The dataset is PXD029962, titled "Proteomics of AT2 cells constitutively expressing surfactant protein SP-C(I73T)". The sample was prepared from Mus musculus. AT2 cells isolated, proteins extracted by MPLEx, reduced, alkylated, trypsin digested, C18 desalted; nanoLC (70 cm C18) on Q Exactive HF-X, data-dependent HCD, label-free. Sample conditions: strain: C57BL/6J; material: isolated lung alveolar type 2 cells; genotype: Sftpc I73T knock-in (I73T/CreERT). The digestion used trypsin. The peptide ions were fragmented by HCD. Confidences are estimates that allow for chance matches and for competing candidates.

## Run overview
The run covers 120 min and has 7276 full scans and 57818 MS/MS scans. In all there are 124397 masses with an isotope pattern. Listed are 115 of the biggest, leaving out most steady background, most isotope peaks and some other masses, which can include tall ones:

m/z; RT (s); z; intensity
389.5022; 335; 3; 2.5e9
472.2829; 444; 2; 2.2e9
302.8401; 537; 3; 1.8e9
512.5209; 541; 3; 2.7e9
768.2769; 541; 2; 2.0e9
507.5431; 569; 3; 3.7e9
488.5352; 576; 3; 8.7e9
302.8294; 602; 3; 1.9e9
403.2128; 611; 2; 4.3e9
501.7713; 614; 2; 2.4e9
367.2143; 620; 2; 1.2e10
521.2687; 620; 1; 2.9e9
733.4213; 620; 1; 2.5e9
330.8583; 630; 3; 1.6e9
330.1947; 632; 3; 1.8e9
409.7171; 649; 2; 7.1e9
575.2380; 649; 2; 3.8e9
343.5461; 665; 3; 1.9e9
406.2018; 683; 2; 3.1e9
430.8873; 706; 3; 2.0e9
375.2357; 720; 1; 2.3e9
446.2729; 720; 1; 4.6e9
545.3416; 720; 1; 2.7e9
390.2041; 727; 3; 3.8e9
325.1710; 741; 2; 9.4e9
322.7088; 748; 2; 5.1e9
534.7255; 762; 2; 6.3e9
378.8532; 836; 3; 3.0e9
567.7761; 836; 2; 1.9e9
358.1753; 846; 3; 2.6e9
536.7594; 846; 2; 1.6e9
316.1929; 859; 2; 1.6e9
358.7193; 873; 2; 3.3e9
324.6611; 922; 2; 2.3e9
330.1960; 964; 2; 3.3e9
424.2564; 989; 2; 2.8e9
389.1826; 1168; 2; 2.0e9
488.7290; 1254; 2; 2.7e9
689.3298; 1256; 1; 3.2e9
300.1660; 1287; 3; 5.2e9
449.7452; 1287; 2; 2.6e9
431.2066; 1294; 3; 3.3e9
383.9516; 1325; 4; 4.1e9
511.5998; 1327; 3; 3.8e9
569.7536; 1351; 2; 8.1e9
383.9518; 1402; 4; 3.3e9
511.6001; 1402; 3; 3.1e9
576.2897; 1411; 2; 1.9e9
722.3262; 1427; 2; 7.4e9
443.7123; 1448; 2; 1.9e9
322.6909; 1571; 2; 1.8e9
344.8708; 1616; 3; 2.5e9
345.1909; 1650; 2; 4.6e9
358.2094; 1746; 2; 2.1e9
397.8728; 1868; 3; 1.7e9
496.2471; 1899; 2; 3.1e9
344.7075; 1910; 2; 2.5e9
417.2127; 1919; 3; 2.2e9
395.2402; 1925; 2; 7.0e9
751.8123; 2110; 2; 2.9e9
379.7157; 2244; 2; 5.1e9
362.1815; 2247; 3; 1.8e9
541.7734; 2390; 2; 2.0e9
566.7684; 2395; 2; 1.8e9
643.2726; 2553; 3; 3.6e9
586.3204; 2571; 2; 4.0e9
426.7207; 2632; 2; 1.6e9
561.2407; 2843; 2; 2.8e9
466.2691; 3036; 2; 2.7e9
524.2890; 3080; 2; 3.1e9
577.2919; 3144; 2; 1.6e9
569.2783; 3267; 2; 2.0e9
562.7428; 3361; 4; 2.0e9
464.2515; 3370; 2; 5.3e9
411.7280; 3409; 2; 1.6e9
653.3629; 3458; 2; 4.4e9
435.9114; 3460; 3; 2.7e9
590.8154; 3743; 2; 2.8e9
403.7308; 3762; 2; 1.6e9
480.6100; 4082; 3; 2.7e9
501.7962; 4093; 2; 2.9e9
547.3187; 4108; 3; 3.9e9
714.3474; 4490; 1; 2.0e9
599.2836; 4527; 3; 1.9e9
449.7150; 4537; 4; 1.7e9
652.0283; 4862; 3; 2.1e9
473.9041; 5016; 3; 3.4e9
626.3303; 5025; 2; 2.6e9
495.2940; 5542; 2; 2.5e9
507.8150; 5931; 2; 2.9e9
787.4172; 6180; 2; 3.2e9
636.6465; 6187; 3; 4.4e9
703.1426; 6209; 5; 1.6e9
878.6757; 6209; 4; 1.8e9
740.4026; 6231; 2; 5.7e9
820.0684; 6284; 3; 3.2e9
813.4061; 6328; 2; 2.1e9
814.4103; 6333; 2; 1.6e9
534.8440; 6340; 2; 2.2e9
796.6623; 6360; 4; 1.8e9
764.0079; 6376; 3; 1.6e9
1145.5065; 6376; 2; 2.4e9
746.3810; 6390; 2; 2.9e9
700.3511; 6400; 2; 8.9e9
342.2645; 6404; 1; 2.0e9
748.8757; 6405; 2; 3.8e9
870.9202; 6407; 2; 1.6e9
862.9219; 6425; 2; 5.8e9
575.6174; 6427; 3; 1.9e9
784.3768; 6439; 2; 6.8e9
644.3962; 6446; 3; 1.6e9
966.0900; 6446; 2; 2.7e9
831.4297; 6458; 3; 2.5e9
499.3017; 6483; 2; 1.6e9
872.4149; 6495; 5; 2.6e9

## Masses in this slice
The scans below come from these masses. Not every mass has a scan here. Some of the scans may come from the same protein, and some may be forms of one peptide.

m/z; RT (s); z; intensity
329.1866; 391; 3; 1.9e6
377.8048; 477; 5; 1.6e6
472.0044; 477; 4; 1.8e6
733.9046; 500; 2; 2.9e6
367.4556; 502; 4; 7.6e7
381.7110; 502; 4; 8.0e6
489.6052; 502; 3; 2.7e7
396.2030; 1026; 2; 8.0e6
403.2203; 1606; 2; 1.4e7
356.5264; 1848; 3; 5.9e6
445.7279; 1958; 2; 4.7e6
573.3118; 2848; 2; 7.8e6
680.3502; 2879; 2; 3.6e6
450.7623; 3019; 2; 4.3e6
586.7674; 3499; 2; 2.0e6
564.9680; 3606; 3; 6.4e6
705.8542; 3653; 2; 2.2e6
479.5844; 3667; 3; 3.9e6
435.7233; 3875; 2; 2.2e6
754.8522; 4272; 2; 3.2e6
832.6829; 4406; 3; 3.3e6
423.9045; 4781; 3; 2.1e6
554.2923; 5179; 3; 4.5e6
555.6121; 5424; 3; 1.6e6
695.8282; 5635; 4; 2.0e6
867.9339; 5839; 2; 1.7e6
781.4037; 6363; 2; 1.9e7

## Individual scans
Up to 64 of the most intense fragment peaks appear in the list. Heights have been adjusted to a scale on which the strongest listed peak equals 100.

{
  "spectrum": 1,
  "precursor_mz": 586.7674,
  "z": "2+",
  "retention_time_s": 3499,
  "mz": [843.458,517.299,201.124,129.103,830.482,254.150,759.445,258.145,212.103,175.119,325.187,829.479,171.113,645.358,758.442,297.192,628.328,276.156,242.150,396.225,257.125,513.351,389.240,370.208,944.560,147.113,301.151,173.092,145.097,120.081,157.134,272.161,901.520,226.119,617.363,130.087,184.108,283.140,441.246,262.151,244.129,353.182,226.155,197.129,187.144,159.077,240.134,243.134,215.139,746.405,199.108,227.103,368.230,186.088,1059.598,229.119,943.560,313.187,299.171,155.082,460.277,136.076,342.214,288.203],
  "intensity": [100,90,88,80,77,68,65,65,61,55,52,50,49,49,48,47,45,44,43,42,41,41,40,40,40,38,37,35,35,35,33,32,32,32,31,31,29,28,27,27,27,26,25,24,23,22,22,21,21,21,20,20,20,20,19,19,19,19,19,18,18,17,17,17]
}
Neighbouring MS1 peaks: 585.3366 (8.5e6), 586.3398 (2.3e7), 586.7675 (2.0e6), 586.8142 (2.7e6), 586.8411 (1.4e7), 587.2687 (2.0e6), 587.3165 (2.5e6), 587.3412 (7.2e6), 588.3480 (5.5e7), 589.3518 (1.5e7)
Fragment matches: no ion series assigned
Hits: no peptide assigned

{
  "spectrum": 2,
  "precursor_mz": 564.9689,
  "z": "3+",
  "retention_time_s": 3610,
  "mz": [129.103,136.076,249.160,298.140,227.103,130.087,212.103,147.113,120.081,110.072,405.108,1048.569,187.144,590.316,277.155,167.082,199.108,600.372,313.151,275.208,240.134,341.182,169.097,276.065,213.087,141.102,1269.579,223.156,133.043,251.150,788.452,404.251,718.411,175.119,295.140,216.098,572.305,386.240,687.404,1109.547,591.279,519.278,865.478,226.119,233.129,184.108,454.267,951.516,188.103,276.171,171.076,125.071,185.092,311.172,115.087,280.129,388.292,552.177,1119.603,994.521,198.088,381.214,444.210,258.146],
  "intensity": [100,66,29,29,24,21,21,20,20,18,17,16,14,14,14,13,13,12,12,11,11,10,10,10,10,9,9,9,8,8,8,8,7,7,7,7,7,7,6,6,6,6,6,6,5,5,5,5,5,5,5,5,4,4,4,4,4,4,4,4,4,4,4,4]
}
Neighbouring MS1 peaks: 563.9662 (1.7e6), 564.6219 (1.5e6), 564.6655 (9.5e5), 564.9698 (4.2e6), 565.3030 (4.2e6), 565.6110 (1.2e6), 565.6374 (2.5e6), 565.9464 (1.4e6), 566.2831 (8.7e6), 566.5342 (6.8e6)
Fragment matches:
- y1, 147.113
- y3, 388.292
- y5, 600.372
- y6, 687.404
- y7, 788.452
- y8, 951.516
- y9, 1048.569
- y10, 1119.603
- b2, 277.155
- y1-18, 129.103
- y1-17, 130.087
- a2, 249.160
- internal-APE-18, 280.129
- internal-APE, 298.140
- internal-PDK, 341.182
- internal-PDKL, 454.267
- immonium Y, 136.076
Hits:
* IYAPEAPYTSPDKLK (98%)

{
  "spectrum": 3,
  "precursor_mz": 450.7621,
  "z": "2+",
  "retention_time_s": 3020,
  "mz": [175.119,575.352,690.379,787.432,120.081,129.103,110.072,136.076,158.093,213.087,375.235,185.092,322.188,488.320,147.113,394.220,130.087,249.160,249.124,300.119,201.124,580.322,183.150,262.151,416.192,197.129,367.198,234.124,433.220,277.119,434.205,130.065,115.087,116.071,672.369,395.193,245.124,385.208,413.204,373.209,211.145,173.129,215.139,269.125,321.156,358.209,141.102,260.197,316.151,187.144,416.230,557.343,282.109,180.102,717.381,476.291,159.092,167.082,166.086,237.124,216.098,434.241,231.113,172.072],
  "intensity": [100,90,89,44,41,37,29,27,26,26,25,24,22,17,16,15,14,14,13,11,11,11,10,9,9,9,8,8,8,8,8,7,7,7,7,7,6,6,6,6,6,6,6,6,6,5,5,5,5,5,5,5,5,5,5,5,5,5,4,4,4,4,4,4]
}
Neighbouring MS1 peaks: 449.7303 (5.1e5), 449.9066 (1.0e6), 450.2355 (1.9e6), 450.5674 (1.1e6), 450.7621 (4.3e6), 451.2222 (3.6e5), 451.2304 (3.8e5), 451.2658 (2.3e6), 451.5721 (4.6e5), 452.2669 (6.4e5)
Fragment matches:
- y1, 175.119
- y2, 262.151
- y3, 375.235
- y4, 488.320
- y5, 575.352
- y6, 690.379
- y7, 787.432
- y7(2+), 394.220
- b2, 211.145
- b4, 413.204
- y1-17, 158.093
- y2-17, 245.124
- y3-17, 358.209
- y5-18, 557.343
- y6-18, 672.369
- b4-18, 395.193
- a2, 183.150
- a4, 385.208
- internal-SI-28, 173.129
- internal-PD-28, 185.092
- internal-SI, 201.124
- internal-PD, 213.087
- internal-PDS-18, 282.109
- internal-PDS, 300.119
- internal-DSI, 316.151
Hits:
* IPDSIISR (99%)

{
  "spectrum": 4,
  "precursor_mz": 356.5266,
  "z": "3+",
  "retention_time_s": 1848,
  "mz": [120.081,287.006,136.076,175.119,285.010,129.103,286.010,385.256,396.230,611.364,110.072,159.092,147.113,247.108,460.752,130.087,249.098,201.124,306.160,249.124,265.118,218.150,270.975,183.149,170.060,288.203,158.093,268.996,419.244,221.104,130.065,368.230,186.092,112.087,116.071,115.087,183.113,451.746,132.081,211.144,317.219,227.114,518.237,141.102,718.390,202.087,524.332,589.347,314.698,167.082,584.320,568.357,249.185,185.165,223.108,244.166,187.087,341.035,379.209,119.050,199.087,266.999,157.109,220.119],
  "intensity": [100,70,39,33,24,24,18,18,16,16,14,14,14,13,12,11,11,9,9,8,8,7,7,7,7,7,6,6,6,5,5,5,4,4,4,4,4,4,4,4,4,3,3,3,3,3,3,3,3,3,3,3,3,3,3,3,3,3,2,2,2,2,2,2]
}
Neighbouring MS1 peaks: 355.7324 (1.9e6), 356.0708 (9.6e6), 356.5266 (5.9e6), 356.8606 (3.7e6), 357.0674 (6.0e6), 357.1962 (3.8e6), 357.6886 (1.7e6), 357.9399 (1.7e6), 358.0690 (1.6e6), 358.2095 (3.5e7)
Fragment matches:
- y1, 175.119
- y2, 288.203
- y3, 385.256
- y5(2+), 314.698
- y6(2+), 396.230
- y7(2+), 460.752
- y1-18, 157.109
- y1-17, 158.093
- y3-17, 368.230
- y4-17, 524.332
- y5-17, 611.364
- y7-18(2+), 451.746
- a2, 249.124
- internal-PI-28, 183.149
- internal-PI, 211.144
- immonium R-17, 112.087
- immonium F, 120.081
- immonium Y, 136.076
Hits:
* FEYSRPIR (99%)

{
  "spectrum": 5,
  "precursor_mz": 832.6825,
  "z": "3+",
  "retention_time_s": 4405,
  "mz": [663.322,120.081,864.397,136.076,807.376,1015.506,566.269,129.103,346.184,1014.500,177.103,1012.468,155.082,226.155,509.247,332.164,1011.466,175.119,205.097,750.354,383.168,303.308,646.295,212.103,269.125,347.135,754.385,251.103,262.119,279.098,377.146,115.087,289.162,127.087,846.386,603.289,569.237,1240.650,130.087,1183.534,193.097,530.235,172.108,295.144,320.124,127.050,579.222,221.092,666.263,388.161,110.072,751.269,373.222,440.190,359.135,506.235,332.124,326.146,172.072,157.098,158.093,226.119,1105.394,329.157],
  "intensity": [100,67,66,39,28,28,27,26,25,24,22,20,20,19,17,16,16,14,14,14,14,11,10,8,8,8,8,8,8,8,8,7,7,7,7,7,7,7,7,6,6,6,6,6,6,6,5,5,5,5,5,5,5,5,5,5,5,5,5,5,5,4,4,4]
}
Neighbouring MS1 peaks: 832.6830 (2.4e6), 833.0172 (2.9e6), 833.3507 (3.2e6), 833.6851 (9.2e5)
Fragment matches:
- y1, 175.119
- y3, 289.162
- y4, 346.184
- y5, 509.247
- y6, 566.269
- y7, 663.322
- y7(2+), 332.164
- y8, 750.354
- y9, 807.376
- y10, 864.397
- y11, 1011.466
- y11(2+), 506.235
- b2, 205.097
- b3, 262.119
- b4, 377.146
- y1-17, 158.093
- y4-17, 329.157
- y7-17, 646.295
- y10-18, 846.386
- b4-18, 359.135
- b6-18, 579.222
- b8-18, 751.269
- a2, 177.103
- internal-GP-28, 127.087
- internal-GP, 155.082
- internal-GN, 172.072
- internal-GY-28, 193.097
- internal-GGP, 212.103
- internal-GY, 221.092
- internal-YN[Deamidated]-28, 251.103
- internal-GGGP, 269.125
- internal-YN[Deamidated], 279.098
- internal-FGD, 320.124
- internal-PGGGN, 383.168
- internal-PGGGNF, 530.235
- immonium F, 120.081
- immonium Y, 136.076
Hits:
* GFGDGYN[Deamidated]GYGGGPGGGNFGGSPGYGGGR (60%)
* GFGDGYNGYGGGPGGGN[Deamidated]FGGSPGYGGGR (25%)
* something else (15%)

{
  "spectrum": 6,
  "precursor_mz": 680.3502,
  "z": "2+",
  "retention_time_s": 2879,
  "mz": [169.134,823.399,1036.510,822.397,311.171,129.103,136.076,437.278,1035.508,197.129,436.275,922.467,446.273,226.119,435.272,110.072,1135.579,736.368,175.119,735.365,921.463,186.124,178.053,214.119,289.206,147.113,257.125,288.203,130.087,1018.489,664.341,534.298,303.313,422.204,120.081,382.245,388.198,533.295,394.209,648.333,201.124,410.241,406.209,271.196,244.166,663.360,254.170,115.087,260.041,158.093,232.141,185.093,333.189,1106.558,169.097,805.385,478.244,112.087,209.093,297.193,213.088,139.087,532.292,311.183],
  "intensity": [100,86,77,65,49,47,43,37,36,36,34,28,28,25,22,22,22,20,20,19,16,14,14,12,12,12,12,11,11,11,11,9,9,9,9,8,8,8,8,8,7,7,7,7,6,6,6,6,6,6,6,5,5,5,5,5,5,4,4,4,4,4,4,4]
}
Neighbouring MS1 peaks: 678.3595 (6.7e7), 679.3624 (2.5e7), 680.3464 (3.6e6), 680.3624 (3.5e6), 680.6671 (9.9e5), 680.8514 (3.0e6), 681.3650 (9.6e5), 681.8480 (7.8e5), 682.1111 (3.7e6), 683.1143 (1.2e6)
Fragment matches:
- y1, 175.119
- y2, 232.141
- y3, 333.189
- y4, 446.273
- y6, 648.333
- y7, 735.365
- y8, 822.397
- y9, 921.463
- y10, 1035.508
- b3, 226.119
- y1-17, 158.093
- y10-17, 1018.489
- b5-17, 422.204
- internal-PVN, 311.171
- internal-PVNV, 410.241
- immonium R-17, 112.087
Hits:
* GAPVNVSSSDLTGR (99%)

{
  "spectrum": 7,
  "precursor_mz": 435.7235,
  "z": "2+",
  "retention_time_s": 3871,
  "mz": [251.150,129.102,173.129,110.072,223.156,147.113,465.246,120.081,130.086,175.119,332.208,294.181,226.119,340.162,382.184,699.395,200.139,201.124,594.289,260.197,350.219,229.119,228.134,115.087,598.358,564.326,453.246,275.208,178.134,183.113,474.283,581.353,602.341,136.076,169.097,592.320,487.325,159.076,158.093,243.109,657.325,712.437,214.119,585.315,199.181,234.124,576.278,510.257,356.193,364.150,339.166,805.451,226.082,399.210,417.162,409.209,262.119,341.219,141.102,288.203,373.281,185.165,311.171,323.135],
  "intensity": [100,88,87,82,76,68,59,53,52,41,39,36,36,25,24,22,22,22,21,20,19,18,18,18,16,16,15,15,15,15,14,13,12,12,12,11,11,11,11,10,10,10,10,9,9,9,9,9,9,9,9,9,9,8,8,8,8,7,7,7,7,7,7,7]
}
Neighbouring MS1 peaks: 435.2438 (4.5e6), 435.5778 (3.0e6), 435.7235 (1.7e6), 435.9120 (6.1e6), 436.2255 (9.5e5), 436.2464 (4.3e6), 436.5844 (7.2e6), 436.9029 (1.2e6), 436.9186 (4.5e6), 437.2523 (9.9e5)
Fragment matches:
- y1, 147.113
- y2, 294.181
- y3, 409.209
- y4, 510.257
- y5, 657.325
- b2, 214.119
- y1-18, 129.102
- y1-17, 130.086
- immonium F, 120.081
Hits:
* VNFTDFK (98%)

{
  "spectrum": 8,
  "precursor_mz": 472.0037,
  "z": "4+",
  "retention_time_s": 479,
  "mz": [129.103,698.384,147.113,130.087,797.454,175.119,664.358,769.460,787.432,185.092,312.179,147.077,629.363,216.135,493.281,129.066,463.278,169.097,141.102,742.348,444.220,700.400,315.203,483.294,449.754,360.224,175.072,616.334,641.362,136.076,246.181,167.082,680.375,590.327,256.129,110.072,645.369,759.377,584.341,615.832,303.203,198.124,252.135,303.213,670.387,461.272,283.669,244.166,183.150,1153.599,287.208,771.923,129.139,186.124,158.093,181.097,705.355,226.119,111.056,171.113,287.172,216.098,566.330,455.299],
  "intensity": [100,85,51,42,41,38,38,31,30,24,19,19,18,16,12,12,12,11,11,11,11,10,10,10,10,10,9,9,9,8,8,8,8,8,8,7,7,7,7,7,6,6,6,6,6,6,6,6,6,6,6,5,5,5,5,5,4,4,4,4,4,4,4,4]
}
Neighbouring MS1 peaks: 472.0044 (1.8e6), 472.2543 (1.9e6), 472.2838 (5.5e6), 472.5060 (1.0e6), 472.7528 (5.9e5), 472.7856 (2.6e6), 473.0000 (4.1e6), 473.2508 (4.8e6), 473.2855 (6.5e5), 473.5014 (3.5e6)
Fragment matches:
- y1, 175.119
- y2, 303.213
- y6, 645.369
- y9(2+), 493.281
- y12(2+), 615.832
- y13(2+), 664.358
- y15(2+), 771.923
- b2, 175.072
- y1-17, 158.093
- a2, 147.077
- y12(2+) iso1, 616.334
Hits:
* SSPASKPGSTPSRPSSAKR (90%)

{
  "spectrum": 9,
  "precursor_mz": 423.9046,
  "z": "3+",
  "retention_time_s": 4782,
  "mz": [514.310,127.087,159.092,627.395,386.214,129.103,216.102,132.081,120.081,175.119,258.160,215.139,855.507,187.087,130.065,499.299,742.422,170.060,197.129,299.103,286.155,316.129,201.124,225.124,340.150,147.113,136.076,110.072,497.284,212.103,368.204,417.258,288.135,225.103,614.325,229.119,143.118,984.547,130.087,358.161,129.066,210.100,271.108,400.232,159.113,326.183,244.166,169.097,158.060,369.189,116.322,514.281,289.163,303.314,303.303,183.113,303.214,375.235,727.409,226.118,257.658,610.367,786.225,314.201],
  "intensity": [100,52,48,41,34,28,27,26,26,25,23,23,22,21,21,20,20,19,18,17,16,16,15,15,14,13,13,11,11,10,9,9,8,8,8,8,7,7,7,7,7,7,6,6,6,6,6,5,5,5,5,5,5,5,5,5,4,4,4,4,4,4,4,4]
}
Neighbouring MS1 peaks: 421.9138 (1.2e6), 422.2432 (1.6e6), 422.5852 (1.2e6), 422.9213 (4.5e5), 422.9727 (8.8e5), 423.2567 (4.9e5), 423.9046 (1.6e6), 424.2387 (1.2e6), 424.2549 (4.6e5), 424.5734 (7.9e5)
Fragment matches:
- y1, 147.113
- y2, 303.214
- y3, 417.258
- y4, 514.310
- y4(2+), 257.658
- y5, 627.395
- y5(2+), 314.201
- y6, 742.422
- y7, 855.507
- y8, 984.547
- b2, 286.155
- y1-18, 129.103
- y1-17, 130.087
- y3-17, 400.232
- y4-17, 497.284
- y5-17, 610.367
- a2, 258.160
- internal-ELD-18, 340.150
- internal-ELD, 358.161
- internal-PNR, 368.204
- immonium W, 159.092
Hits:
* VWELDLPNRK (99%)

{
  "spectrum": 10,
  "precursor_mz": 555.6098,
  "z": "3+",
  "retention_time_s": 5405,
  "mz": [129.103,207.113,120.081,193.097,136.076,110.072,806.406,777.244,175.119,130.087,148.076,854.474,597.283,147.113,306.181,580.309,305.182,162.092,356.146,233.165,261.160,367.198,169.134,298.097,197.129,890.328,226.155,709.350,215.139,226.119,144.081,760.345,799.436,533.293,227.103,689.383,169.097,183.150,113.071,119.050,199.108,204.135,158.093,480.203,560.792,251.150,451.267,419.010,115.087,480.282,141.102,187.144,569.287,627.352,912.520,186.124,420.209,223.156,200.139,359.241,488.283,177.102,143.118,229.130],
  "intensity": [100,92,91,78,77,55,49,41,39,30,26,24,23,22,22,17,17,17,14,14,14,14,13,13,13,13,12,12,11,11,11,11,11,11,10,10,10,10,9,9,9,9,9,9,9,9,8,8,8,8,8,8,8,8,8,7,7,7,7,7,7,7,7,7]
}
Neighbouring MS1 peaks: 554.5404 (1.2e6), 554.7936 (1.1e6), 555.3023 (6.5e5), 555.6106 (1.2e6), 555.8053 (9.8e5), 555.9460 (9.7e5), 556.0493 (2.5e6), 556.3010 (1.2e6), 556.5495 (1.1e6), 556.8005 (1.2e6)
Fragment matches:
- y1, 175.119
- y3, 451.267
- y4, 580.309
- y5, 709.350
- y6, 806.406
- b2, 298.097
- b5, 597.283
- b6, 760.345
- y1-17, 158.093
- b4-18, 480.203
- a5, 569.287
- internal-PEE, 356.146
- immonium H, 110.072
- immonium Y, 136.076
Hits:
* HC[Carbamidomethyl]SLVYVPEEIYR (99%)
Likely co-fragmented peptide: SFPKDDASKPVHLTAFLGYK/4 at m/z 556.05, with y1 147.113, y3 367.198, y4 480.282, y5 627.352, y7 799.436, y8 912.520

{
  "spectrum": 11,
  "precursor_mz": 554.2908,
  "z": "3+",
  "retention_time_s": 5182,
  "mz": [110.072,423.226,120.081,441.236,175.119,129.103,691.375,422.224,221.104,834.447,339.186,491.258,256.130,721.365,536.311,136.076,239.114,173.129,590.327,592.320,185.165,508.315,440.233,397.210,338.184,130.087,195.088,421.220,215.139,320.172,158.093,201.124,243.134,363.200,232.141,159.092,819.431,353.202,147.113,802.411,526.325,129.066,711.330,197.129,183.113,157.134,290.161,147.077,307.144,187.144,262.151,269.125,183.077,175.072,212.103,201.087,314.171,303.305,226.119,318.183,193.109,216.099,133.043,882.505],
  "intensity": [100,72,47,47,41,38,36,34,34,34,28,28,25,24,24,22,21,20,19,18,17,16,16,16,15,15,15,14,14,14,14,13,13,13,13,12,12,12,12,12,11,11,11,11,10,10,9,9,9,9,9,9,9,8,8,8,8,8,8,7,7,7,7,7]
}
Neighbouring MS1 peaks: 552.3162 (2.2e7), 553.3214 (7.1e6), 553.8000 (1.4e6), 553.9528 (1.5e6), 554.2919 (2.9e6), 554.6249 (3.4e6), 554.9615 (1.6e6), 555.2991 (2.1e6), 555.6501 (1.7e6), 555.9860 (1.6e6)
Fragment matches:
- y1, 175.119
- y2, 262.151
- y3, 363.200
- y4, 491.258
- y5, 590.327
- y6, 691.375
- y7, 819.431
- b2, 216.099
- y1-17, 158.093
- y7-17, 802.411
- b3-18, 269.125
- b7-18, 711.330
Hits:
* QSALEAELQTVQTSR (99%)

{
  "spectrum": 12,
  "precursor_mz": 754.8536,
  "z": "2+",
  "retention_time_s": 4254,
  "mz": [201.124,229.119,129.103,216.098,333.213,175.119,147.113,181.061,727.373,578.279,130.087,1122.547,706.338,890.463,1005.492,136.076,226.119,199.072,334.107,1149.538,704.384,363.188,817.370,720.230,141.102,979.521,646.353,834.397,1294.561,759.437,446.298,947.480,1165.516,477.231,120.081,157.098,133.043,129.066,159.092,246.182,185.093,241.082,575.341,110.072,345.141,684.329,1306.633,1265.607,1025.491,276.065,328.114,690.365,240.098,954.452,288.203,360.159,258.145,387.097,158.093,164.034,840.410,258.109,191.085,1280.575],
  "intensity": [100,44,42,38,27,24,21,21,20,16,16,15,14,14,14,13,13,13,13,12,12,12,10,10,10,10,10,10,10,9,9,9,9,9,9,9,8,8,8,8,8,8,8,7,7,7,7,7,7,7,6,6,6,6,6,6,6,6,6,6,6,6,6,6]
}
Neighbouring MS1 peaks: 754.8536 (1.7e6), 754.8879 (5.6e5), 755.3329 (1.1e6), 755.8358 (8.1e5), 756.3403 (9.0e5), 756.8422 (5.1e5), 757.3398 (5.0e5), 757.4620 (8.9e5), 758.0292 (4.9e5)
Fragment matches:
- y1, 147.113
- y3, 363.188
- y4, 477.231
- y5, 578.279
- y6, 706.338
- y7, 834.397
- y8, 947.480
- y10, 1149.538
- y11, 1280.575
- b2, 229.119
- b3, 360.159
- y1-18, 129.103
- y1-17, 130.087
- y2-18, 258.145
- y7-17, 817.370
- a2, 201.124
- internal-MSD, 334.107
Hits:
* DIMSDLQQTNSEK (99%)

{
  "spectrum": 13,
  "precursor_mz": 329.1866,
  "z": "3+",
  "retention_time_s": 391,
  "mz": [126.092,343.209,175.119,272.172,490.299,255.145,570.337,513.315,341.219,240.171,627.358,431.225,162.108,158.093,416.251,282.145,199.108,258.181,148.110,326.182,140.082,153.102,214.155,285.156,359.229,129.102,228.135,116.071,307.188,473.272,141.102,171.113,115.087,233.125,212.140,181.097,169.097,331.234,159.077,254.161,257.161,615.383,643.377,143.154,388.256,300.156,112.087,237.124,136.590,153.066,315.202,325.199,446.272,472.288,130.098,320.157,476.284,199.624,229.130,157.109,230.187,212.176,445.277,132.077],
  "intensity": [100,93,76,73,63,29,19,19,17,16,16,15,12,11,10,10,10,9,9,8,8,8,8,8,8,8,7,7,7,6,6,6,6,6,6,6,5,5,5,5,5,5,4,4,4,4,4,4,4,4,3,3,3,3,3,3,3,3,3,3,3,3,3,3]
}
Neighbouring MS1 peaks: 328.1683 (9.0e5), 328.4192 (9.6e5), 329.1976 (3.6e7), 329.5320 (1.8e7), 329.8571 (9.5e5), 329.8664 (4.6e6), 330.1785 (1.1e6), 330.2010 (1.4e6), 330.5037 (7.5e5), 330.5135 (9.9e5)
Fragment matches:
- y1, 175.119
- y3, 343.209
- y5, 513.315
- y5(2+), 257.161
- y6, 570.337
- y1-18, 157.109
- y1-17, 158.093
- y3-18, 325.199
- y3-17, 326.182
- internal-GAV, 228.135
- internal-IGAV, 341.219
- immonium R-17, 112.087
Hits:
* SSQIGAVVS[Dehydrated]R (40%)
* something else (60%)

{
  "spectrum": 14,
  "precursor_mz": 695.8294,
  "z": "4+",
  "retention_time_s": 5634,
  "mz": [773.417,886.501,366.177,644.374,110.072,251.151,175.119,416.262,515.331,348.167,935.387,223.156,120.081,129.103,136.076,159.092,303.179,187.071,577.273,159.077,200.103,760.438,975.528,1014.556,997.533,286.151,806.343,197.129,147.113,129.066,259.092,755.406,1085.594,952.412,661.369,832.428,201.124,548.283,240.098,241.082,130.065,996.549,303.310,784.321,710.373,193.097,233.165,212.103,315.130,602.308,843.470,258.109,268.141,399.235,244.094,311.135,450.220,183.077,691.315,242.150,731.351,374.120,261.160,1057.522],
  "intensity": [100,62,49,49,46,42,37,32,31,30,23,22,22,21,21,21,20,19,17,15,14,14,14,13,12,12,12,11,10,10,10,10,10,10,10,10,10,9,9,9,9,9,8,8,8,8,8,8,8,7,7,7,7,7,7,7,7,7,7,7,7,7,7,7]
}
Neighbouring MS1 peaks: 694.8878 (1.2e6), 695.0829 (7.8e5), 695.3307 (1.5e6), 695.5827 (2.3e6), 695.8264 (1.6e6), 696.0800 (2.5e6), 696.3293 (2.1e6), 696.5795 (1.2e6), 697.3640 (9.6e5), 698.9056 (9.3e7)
Fragment matches:
- y1, 175.119
- y2, 303.179
- y3, 416.262
- y4, 515.331
- y5, 644.374
- y6, 773.417
- y7, 886.501
- y8, 1014.556
- y9, 1085.594
- b2, 251.151
- b3, 366.177
- b5, 577.273
- b6, 691.315
- b7, 806.343
- b8, 935.387
- b13(2+), 784.321
- y2-17, 286.151
- y3-17, 399.235
- y6-18, 755.406
- y8-18, 996.549
- y8-17, 997.533
- b3-18, 348.167
- a2, 223.156
- internal-QA, 200.103
- internal-PN, 212.103
- internal-EQ-18, 240.098
- internal-EE-18, 241.082
- internal-QI, 242.150
- internal-EQ, 258.109
- internal-EE, 259.092
- internal-DEE, 374.120
- immonium H, 110.072
Hits:
* HLDPNNDEKMDEEQAQIEEVLQR (99%)

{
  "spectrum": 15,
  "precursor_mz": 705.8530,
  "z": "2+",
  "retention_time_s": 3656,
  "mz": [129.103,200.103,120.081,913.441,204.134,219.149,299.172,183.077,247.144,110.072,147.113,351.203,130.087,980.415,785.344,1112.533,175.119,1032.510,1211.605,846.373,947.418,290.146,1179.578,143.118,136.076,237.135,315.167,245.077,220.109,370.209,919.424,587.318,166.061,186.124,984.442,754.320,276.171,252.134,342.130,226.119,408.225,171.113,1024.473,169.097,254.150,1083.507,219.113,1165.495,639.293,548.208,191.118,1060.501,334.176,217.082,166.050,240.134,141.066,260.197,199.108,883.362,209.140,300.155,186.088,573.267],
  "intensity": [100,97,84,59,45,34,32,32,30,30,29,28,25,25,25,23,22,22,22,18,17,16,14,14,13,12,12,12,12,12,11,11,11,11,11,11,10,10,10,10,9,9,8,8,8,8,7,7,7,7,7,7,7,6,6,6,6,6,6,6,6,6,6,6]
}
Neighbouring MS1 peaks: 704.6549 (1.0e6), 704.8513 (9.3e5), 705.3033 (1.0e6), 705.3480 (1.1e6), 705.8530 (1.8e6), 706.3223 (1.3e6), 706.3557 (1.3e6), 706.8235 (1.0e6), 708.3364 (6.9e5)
Fragment matches:
- y1, 147.113
- y2, 204.134
- y3, 351.203
- y9, 913.441
- y11, 1112.533
- y12, 1211.605
- b2, 200.103
- b3, 299.172
- b4, 370.209
- b9, 846.373
- b10, 947.418
- b11, 1060.501
- y1-18, 129.103
- y1-17, 130.087
- y2-18, 186.124
- y3-17, 334.176
- y10-17, 1024.473
- b2-17, 183.077
- a10, 919.424
- a11, 1032.510
- internal-VA-28, 143.118
- internal-VA, 171.113
- internal-QP, 226.119
- immonium F, 120.081
Hits:
* AQVAQPGGDTIFGK with a sodium ion in place of a proton (+21.982 Da) (unlocalised) (90%)

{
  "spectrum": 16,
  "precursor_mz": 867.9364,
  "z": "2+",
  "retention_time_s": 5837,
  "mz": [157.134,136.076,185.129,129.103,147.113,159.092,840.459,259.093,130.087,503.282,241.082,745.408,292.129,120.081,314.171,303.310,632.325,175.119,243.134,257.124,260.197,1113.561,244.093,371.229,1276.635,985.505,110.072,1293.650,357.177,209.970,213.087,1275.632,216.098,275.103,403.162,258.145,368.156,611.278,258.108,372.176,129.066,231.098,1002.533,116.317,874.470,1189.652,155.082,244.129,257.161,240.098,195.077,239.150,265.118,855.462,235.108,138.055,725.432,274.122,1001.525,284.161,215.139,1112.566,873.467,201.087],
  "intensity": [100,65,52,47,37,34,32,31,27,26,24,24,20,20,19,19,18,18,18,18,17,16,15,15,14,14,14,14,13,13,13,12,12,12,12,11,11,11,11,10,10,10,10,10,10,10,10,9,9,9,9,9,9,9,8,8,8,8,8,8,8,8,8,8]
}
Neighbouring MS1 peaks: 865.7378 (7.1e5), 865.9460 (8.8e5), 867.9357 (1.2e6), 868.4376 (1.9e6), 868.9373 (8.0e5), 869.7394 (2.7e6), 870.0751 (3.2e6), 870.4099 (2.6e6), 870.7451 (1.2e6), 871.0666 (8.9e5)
Fragment matches:
- y1, 147.113
- y2, 260.197
- y4, 503.282
- y5, 632.325
- y6, 745.408
- y7, 873.467
- y8, 1001.525
- b2, 185.129
- b3, 314.171
- y1-18, 129.103
- y1-17, 130.087
- y3-18, 371.229
- y7-18, 855.462
- y9-17, 1112.566
- y10-17, 1275.632
- a2, 157.134
- internal-LEN, 357.177
- internal-LEE, 372.176
- immonium Y, 136.076
- y8 iso1, 1002.533
- y10-17 iso1, 1276.635
Hits:
* ALEEYQQQLENELK (99%)

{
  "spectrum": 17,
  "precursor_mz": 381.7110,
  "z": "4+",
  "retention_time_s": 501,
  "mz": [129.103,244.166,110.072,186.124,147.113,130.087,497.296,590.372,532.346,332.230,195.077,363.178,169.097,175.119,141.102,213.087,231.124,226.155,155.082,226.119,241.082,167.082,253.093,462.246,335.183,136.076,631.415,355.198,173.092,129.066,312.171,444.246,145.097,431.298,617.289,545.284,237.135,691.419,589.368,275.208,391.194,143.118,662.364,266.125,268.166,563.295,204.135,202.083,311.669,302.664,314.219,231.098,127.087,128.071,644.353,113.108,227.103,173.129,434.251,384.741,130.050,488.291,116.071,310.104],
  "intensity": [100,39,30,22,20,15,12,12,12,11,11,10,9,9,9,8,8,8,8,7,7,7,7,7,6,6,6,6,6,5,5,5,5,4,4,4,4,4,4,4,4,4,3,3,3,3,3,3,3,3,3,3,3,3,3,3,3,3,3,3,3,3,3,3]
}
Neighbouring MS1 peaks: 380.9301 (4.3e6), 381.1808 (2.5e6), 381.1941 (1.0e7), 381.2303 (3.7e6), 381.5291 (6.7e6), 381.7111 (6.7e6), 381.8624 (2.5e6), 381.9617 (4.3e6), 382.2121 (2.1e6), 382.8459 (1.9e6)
Fragment matches:
- y1, 147.113
- y2, 332.230
- y3, 431.298
- y4, 532.346
- y5, 631.415
- y6(2+), 384.741
- y9(2+), 497.296
- b5(2+), 266.125
- y1-18, 129.103
- y1-17, 130.087
- y2-18, 314.219
- y9-18(2+), 488.291
- b2-18, 241.082
- a2, 231.098
- internal-PGA, 226.119
- internal-PGAH, 363.178
- internal-PGAHV, 462.246
- internal-PGAHVT, 563.295
- immonium H, 110.072
Hits:
* EESGKPGAHVTVK[Carbamidomethyl]K (75%)
* something else (25%)

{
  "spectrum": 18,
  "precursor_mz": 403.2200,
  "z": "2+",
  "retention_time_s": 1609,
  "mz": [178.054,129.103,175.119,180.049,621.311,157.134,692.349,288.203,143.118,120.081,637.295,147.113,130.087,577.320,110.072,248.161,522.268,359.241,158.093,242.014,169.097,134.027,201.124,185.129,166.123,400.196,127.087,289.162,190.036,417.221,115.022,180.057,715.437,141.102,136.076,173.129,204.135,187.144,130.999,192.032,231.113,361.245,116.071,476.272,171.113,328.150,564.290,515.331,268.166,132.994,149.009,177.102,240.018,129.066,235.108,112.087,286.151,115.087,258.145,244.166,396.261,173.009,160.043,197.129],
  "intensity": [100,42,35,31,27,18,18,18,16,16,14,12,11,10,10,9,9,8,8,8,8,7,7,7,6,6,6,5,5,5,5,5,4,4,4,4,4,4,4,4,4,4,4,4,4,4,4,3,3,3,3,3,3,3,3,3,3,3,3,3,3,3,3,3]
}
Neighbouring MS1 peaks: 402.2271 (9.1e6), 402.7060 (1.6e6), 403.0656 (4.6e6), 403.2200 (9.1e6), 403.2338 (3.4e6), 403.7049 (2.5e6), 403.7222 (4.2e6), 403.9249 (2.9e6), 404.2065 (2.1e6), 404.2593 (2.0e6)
Fragment matches:
- y1, 175.119
- y3, 417.221
- y4, 564.290
- y5, 621.311
- y6, 692.349
- b2, 185.129
- y1-17, 158.093
- y2-17, 286.151
- y3-17, 400.196
- a2, 157.134
- immonium R-17, 112.087
- immonium F, 120.081
Hits:
* LAGFNQR (99%)

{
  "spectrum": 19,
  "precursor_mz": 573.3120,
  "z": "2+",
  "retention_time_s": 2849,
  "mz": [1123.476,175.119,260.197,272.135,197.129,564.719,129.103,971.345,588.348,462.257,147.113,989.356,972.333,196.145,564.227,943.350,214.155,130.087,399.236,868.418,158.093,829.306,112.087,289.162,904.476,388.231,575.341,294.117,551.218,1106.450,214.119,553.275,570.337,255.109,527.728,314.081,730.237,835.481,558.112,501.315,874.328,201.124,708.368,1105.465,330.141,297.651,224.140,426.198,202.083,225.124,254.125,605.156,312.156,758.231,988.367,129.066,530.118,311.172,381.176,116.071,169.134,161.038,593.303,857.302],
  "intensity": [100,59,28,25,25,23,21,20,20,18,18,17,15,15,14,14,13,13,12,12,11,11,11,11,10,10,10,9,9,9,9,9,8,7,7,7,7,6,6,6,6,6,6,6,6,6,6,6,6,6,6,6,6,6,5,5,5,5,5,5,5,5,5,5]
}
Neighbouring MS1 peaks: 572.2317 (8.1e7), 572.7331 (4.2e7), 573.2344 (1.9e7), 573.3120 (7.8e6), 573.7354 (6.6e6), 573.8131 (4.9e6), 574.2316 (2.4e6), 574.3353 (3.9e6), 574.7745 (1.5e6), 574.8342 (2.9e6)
Fragment matches:
- y1, 147.113
- y2, 260.197
- y4, 462.257
- y5, 575.341
- y8, 904.476
- y1-18, 129.103
- y1-17, 130.087
- b2-18, 224.140
- b2-17, 225.124
- b3-18, 311.172
- b3-17, 312.156
- b4-17, 426.198
- b5-18, 553.275
- b8-18, 868.418
- a2, 214.155
- internal-SNQ, 330.141
Hits:
* QLSNQISDLK (99%)

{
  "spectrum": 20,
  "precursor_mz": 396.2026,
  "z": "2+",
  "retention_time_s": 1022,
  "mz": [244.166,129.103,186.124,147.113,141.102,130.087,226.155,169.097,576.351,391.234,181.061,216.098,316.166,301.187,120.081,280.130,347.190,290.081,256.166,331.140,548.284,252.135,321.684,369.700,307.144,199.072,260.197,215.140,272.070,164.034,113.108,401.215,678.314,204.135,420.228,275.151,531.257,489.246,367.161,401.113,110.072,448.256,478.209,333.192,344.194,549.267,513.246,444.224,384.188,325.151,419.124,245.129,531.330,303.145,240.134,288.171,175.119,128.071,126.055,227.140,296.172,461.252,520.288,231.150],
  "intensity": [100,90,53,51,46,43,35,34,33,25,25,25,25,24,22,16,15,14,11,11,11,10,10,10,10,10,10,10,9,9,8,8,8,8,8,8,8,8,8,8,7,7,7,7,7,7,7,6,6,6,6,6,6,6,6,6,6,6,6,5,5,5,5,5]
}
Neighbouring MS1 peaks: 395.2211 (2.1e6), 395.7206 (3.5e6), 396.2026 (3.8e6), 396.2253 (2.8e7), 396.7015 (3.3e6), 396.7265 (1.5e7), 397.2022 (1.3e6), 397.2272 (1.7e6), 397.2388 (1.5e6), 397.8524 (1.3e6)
Fragment matches: no ion series assigned
Hits: unknown

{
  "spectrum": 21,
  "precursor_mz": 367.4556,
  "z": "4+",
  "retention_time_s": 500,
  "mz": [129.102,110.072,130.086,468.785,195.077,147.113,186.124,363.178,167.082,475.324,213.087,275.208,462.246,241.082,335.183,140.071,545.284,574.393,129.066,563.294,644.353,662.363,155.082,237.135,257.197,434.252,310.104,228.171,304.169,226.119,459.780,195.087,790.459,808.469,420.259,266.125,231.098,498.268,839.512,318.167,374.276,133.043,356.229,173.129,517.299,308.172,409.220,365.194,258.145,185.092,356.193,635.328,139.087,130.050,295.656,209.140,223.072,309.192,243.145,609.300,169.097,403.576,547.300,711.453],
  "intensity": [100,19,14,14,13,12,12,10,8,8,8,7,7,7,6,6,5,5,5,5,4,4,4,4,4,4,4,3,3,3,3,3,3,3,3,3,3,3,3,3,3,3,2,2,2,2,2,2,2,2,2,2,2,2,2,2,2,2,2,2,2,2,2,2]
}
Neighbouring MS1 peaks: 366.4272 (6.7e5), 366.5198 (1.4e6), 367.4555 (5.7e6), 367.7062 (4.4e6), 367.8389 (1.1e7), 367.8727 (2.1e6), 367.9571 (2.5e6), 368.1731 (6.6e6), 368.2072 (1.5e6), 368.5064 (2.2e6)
Fragment matches:
- y1, 147.113
- y2, 275.208
- y3, 374.276
- y4, 475.324
- y5, 574.393
- y6, 711.453
- y6(2+), 356.229
- y8, 839.512
- y8(2+), 420.259
- y9(2+), 468.785
- y12(3+), 403.576
- b5(2+), 266.125
- y1-18, 129.102
- y1-17, 130.086
- y2-18, 257.197
- y9-18(2+), 459.780
- b2-18, 241.082
- a2, 231.098
- internal-PGA, 226.119
- internal-AHV, 308.172
- internal-PGAH, 363.178
- internal-GAHV, 365.194
- internal-AHVT, 409.220
- internal-PGAHV, 462.246
- internal-PGAHVT, 563.294
- immonium H, 110.072
Hits:
* EESGKPGAHVTVKK (99%)

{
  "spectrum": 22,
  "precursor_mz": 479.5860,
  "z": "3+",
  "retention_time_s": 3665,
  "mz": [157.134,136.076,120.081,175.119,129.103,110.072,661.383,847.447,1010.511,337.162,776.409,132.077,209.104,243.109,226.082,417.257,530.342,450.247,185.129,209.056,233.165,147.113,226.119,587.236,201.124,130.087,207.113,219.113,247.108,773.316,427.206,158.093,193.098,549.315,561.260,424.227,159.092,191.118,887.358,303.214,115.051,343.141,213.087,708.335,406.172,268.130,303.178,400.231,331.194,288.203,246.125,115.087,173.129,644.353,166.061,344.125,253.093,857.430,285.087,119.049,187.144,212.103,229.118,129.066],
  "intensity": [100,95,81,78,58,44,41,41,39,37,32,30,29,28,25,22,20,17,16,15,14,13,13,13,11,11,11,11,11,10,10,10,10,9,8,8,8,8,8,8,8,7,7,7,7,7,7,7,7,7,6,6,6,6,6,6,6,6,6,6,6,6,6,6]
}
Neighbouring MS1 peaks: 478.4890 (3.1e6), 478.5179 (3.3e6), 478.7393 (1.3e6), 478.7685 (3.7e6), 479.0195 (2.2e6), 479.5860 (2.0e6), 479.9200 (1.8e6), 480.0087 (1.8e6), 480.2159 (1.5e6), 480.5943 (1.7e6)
Fragment matches:
- y1, 175.119
- y2, 303.214
- y3, 417.257
- y4, 530.342
- y5, 661.383
- y5(2+), 331.194
- y6, 776.409
- y7, 847.447
- y7(2+), 424.227
- y8, 1010.511
- b2, 185.129
- y1-17, 158.093
- y3-17, 400.231
- y5-17, 644.353
- a2, 157.134
- internal-NQ, 243.109
- internal-NQY, 406.172
- immonium Y, 136.076
Hits:
* AINQYADMLNKR (99%)

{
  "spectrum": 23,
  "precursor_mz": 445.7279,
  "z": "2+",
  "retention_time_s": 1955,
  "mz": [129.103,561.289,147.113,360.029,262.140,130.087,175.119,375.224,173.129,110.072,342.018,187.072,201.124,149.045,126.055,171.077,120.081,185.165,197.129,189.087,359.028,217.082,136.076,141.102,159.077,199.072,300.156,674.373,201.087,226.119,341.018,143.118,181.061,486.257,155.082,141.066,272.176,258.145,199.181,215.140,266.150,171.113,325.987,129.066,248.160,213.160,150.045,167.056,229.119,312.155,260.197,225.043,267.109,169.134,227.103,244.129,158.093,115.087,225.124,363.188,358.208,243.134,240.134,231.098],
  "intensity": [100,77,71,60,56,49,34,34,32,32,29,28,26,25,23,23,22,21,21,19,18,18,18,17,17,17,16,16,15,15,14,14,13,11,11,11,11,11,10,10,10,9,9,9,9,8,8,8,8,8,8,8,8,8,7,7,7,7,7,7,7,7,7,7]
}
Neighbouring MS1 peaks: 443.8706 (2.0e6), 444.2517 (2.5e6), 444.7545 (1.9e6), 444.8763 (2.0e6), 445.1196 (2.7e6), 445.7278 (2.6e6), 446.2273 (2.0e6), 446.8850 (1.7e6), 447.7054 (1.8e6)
Fragment matches:
- y1, 147.113
- y2, 262.140
- y3, 375.224
- y5, 561.289
- y6, 674.373
- b2, 217.082
- y1-18, 129.103
- y1-17, 130.087
- y2-18, 244.129
- y4-18, 486.257
- b2-18, 199.072
- b3-18, 312.155
- a2, 189.087
- internal-SLG-18, 240.134
- internal-SLG, 258.145
- internal-LGE, 300.156
Hits:
* ESLGELDK (99%)

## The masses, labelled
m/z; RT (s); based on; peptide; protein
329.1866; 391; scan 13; SSQIGAVVS[Dehydrated]R (only a guess); Pnpo, if the peptide is right
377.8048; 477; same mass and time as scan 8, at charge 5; SSPASKPGSTPSRPSSAKR; Mapre2
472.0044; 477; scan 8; SSPASKPGSTPSRPSSAKR; Mapre2
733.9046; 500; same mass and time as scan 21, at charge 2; EESGKPGAHVTVKK; Hnrnpa2b1
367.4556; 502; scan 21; EESGKPGAHVTVKK; Hnrnpa2b1
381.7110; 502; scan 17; EESGKPGAHVTVK[Carbamidomethyl]K (uncertain); Hnrnpa2b1, if the peptide is right
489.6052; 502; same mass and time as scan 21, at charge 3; EESGKPGAHVTVKK; Hnrnpa2b1
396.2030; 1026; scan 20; unassigned; -
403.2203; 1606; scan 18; LAGFNQR; Utrn
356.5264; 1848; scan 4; FEYSRPIR; Dock1
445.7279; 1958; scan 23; ESLGELDK; Utrn
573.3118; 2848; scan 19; QLSNQISDLK; Poc5
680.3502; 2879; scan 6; GAPVNVSSSDLTGR; Csnk1d
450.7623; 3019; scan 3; IPDSIISR; Gphn
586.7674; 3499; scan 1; unassigned; -
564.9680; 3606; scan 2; IYAPEAPYTSPDKLK; Pds5b
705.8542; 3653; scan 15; AQVAQPGGDTIFGK, carrying a sodium ion in place of a proton (+21.982 Da) at an undetermined site; Hint1
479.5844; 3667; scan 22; AINQYADMLNKR; Dock1
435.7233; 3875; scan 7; VNFTDFK; Cfap52
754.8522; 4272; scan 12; DIMSDLQQTNSEK; Utrn
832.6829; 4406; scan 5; GFGDGYN[Deamidated]GYGGGPGGGNFGGSPGYGGGR (site uncertain); Hnrnpa2b1
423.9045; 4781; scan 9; VWELDLPNRK; Cfap52
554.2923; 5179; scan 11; QSALEAELQTVQTSR; Utrn
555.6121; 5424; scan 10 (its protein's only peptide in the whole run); HC[Carbamidomethyl]SLVYVPEEIYR; Lrrc1 (rests on one peptide)
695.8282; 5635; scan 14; HLDPNNDEKMDEEQAQIEEVLQR; Utrn
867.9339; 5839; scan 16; ALEEYQQQLENELK; Utrn
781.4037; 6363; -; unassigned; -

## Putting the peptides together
- Scans 4 and 22: 2 peptides of Dedicator of cytokinesis protein 1 (Dock1, Q8BUR4). These scans cover residues 999-1010 and 1437-1444 of its 1865 residues.
- Scans 5 and 21: 2 peptides of Heterogeneous nuclear ribonucleoproteins A2/B1 (Hnrnpa2b1, O88569). These scans cover residues 100-113 and 239-266 of its 353 residues. Scan 17 may belong here too.
- Scans 7 and 9: 2 peptides of Cilia- and flagella-associated protein 52 (Cfap52, Q5F201). These scans cover residues 184-193 and 317-323 of its 620 residues.
- Scans 11, 12, 14, 16, 18 and 23: 6 peptides of Utrophin (Utrn, E9Q6R7). These scans cover residues 142-154, 892-905, 1351-1358, 1793-1815, 2058-2064 and 2433-2447 of its 3430 residues.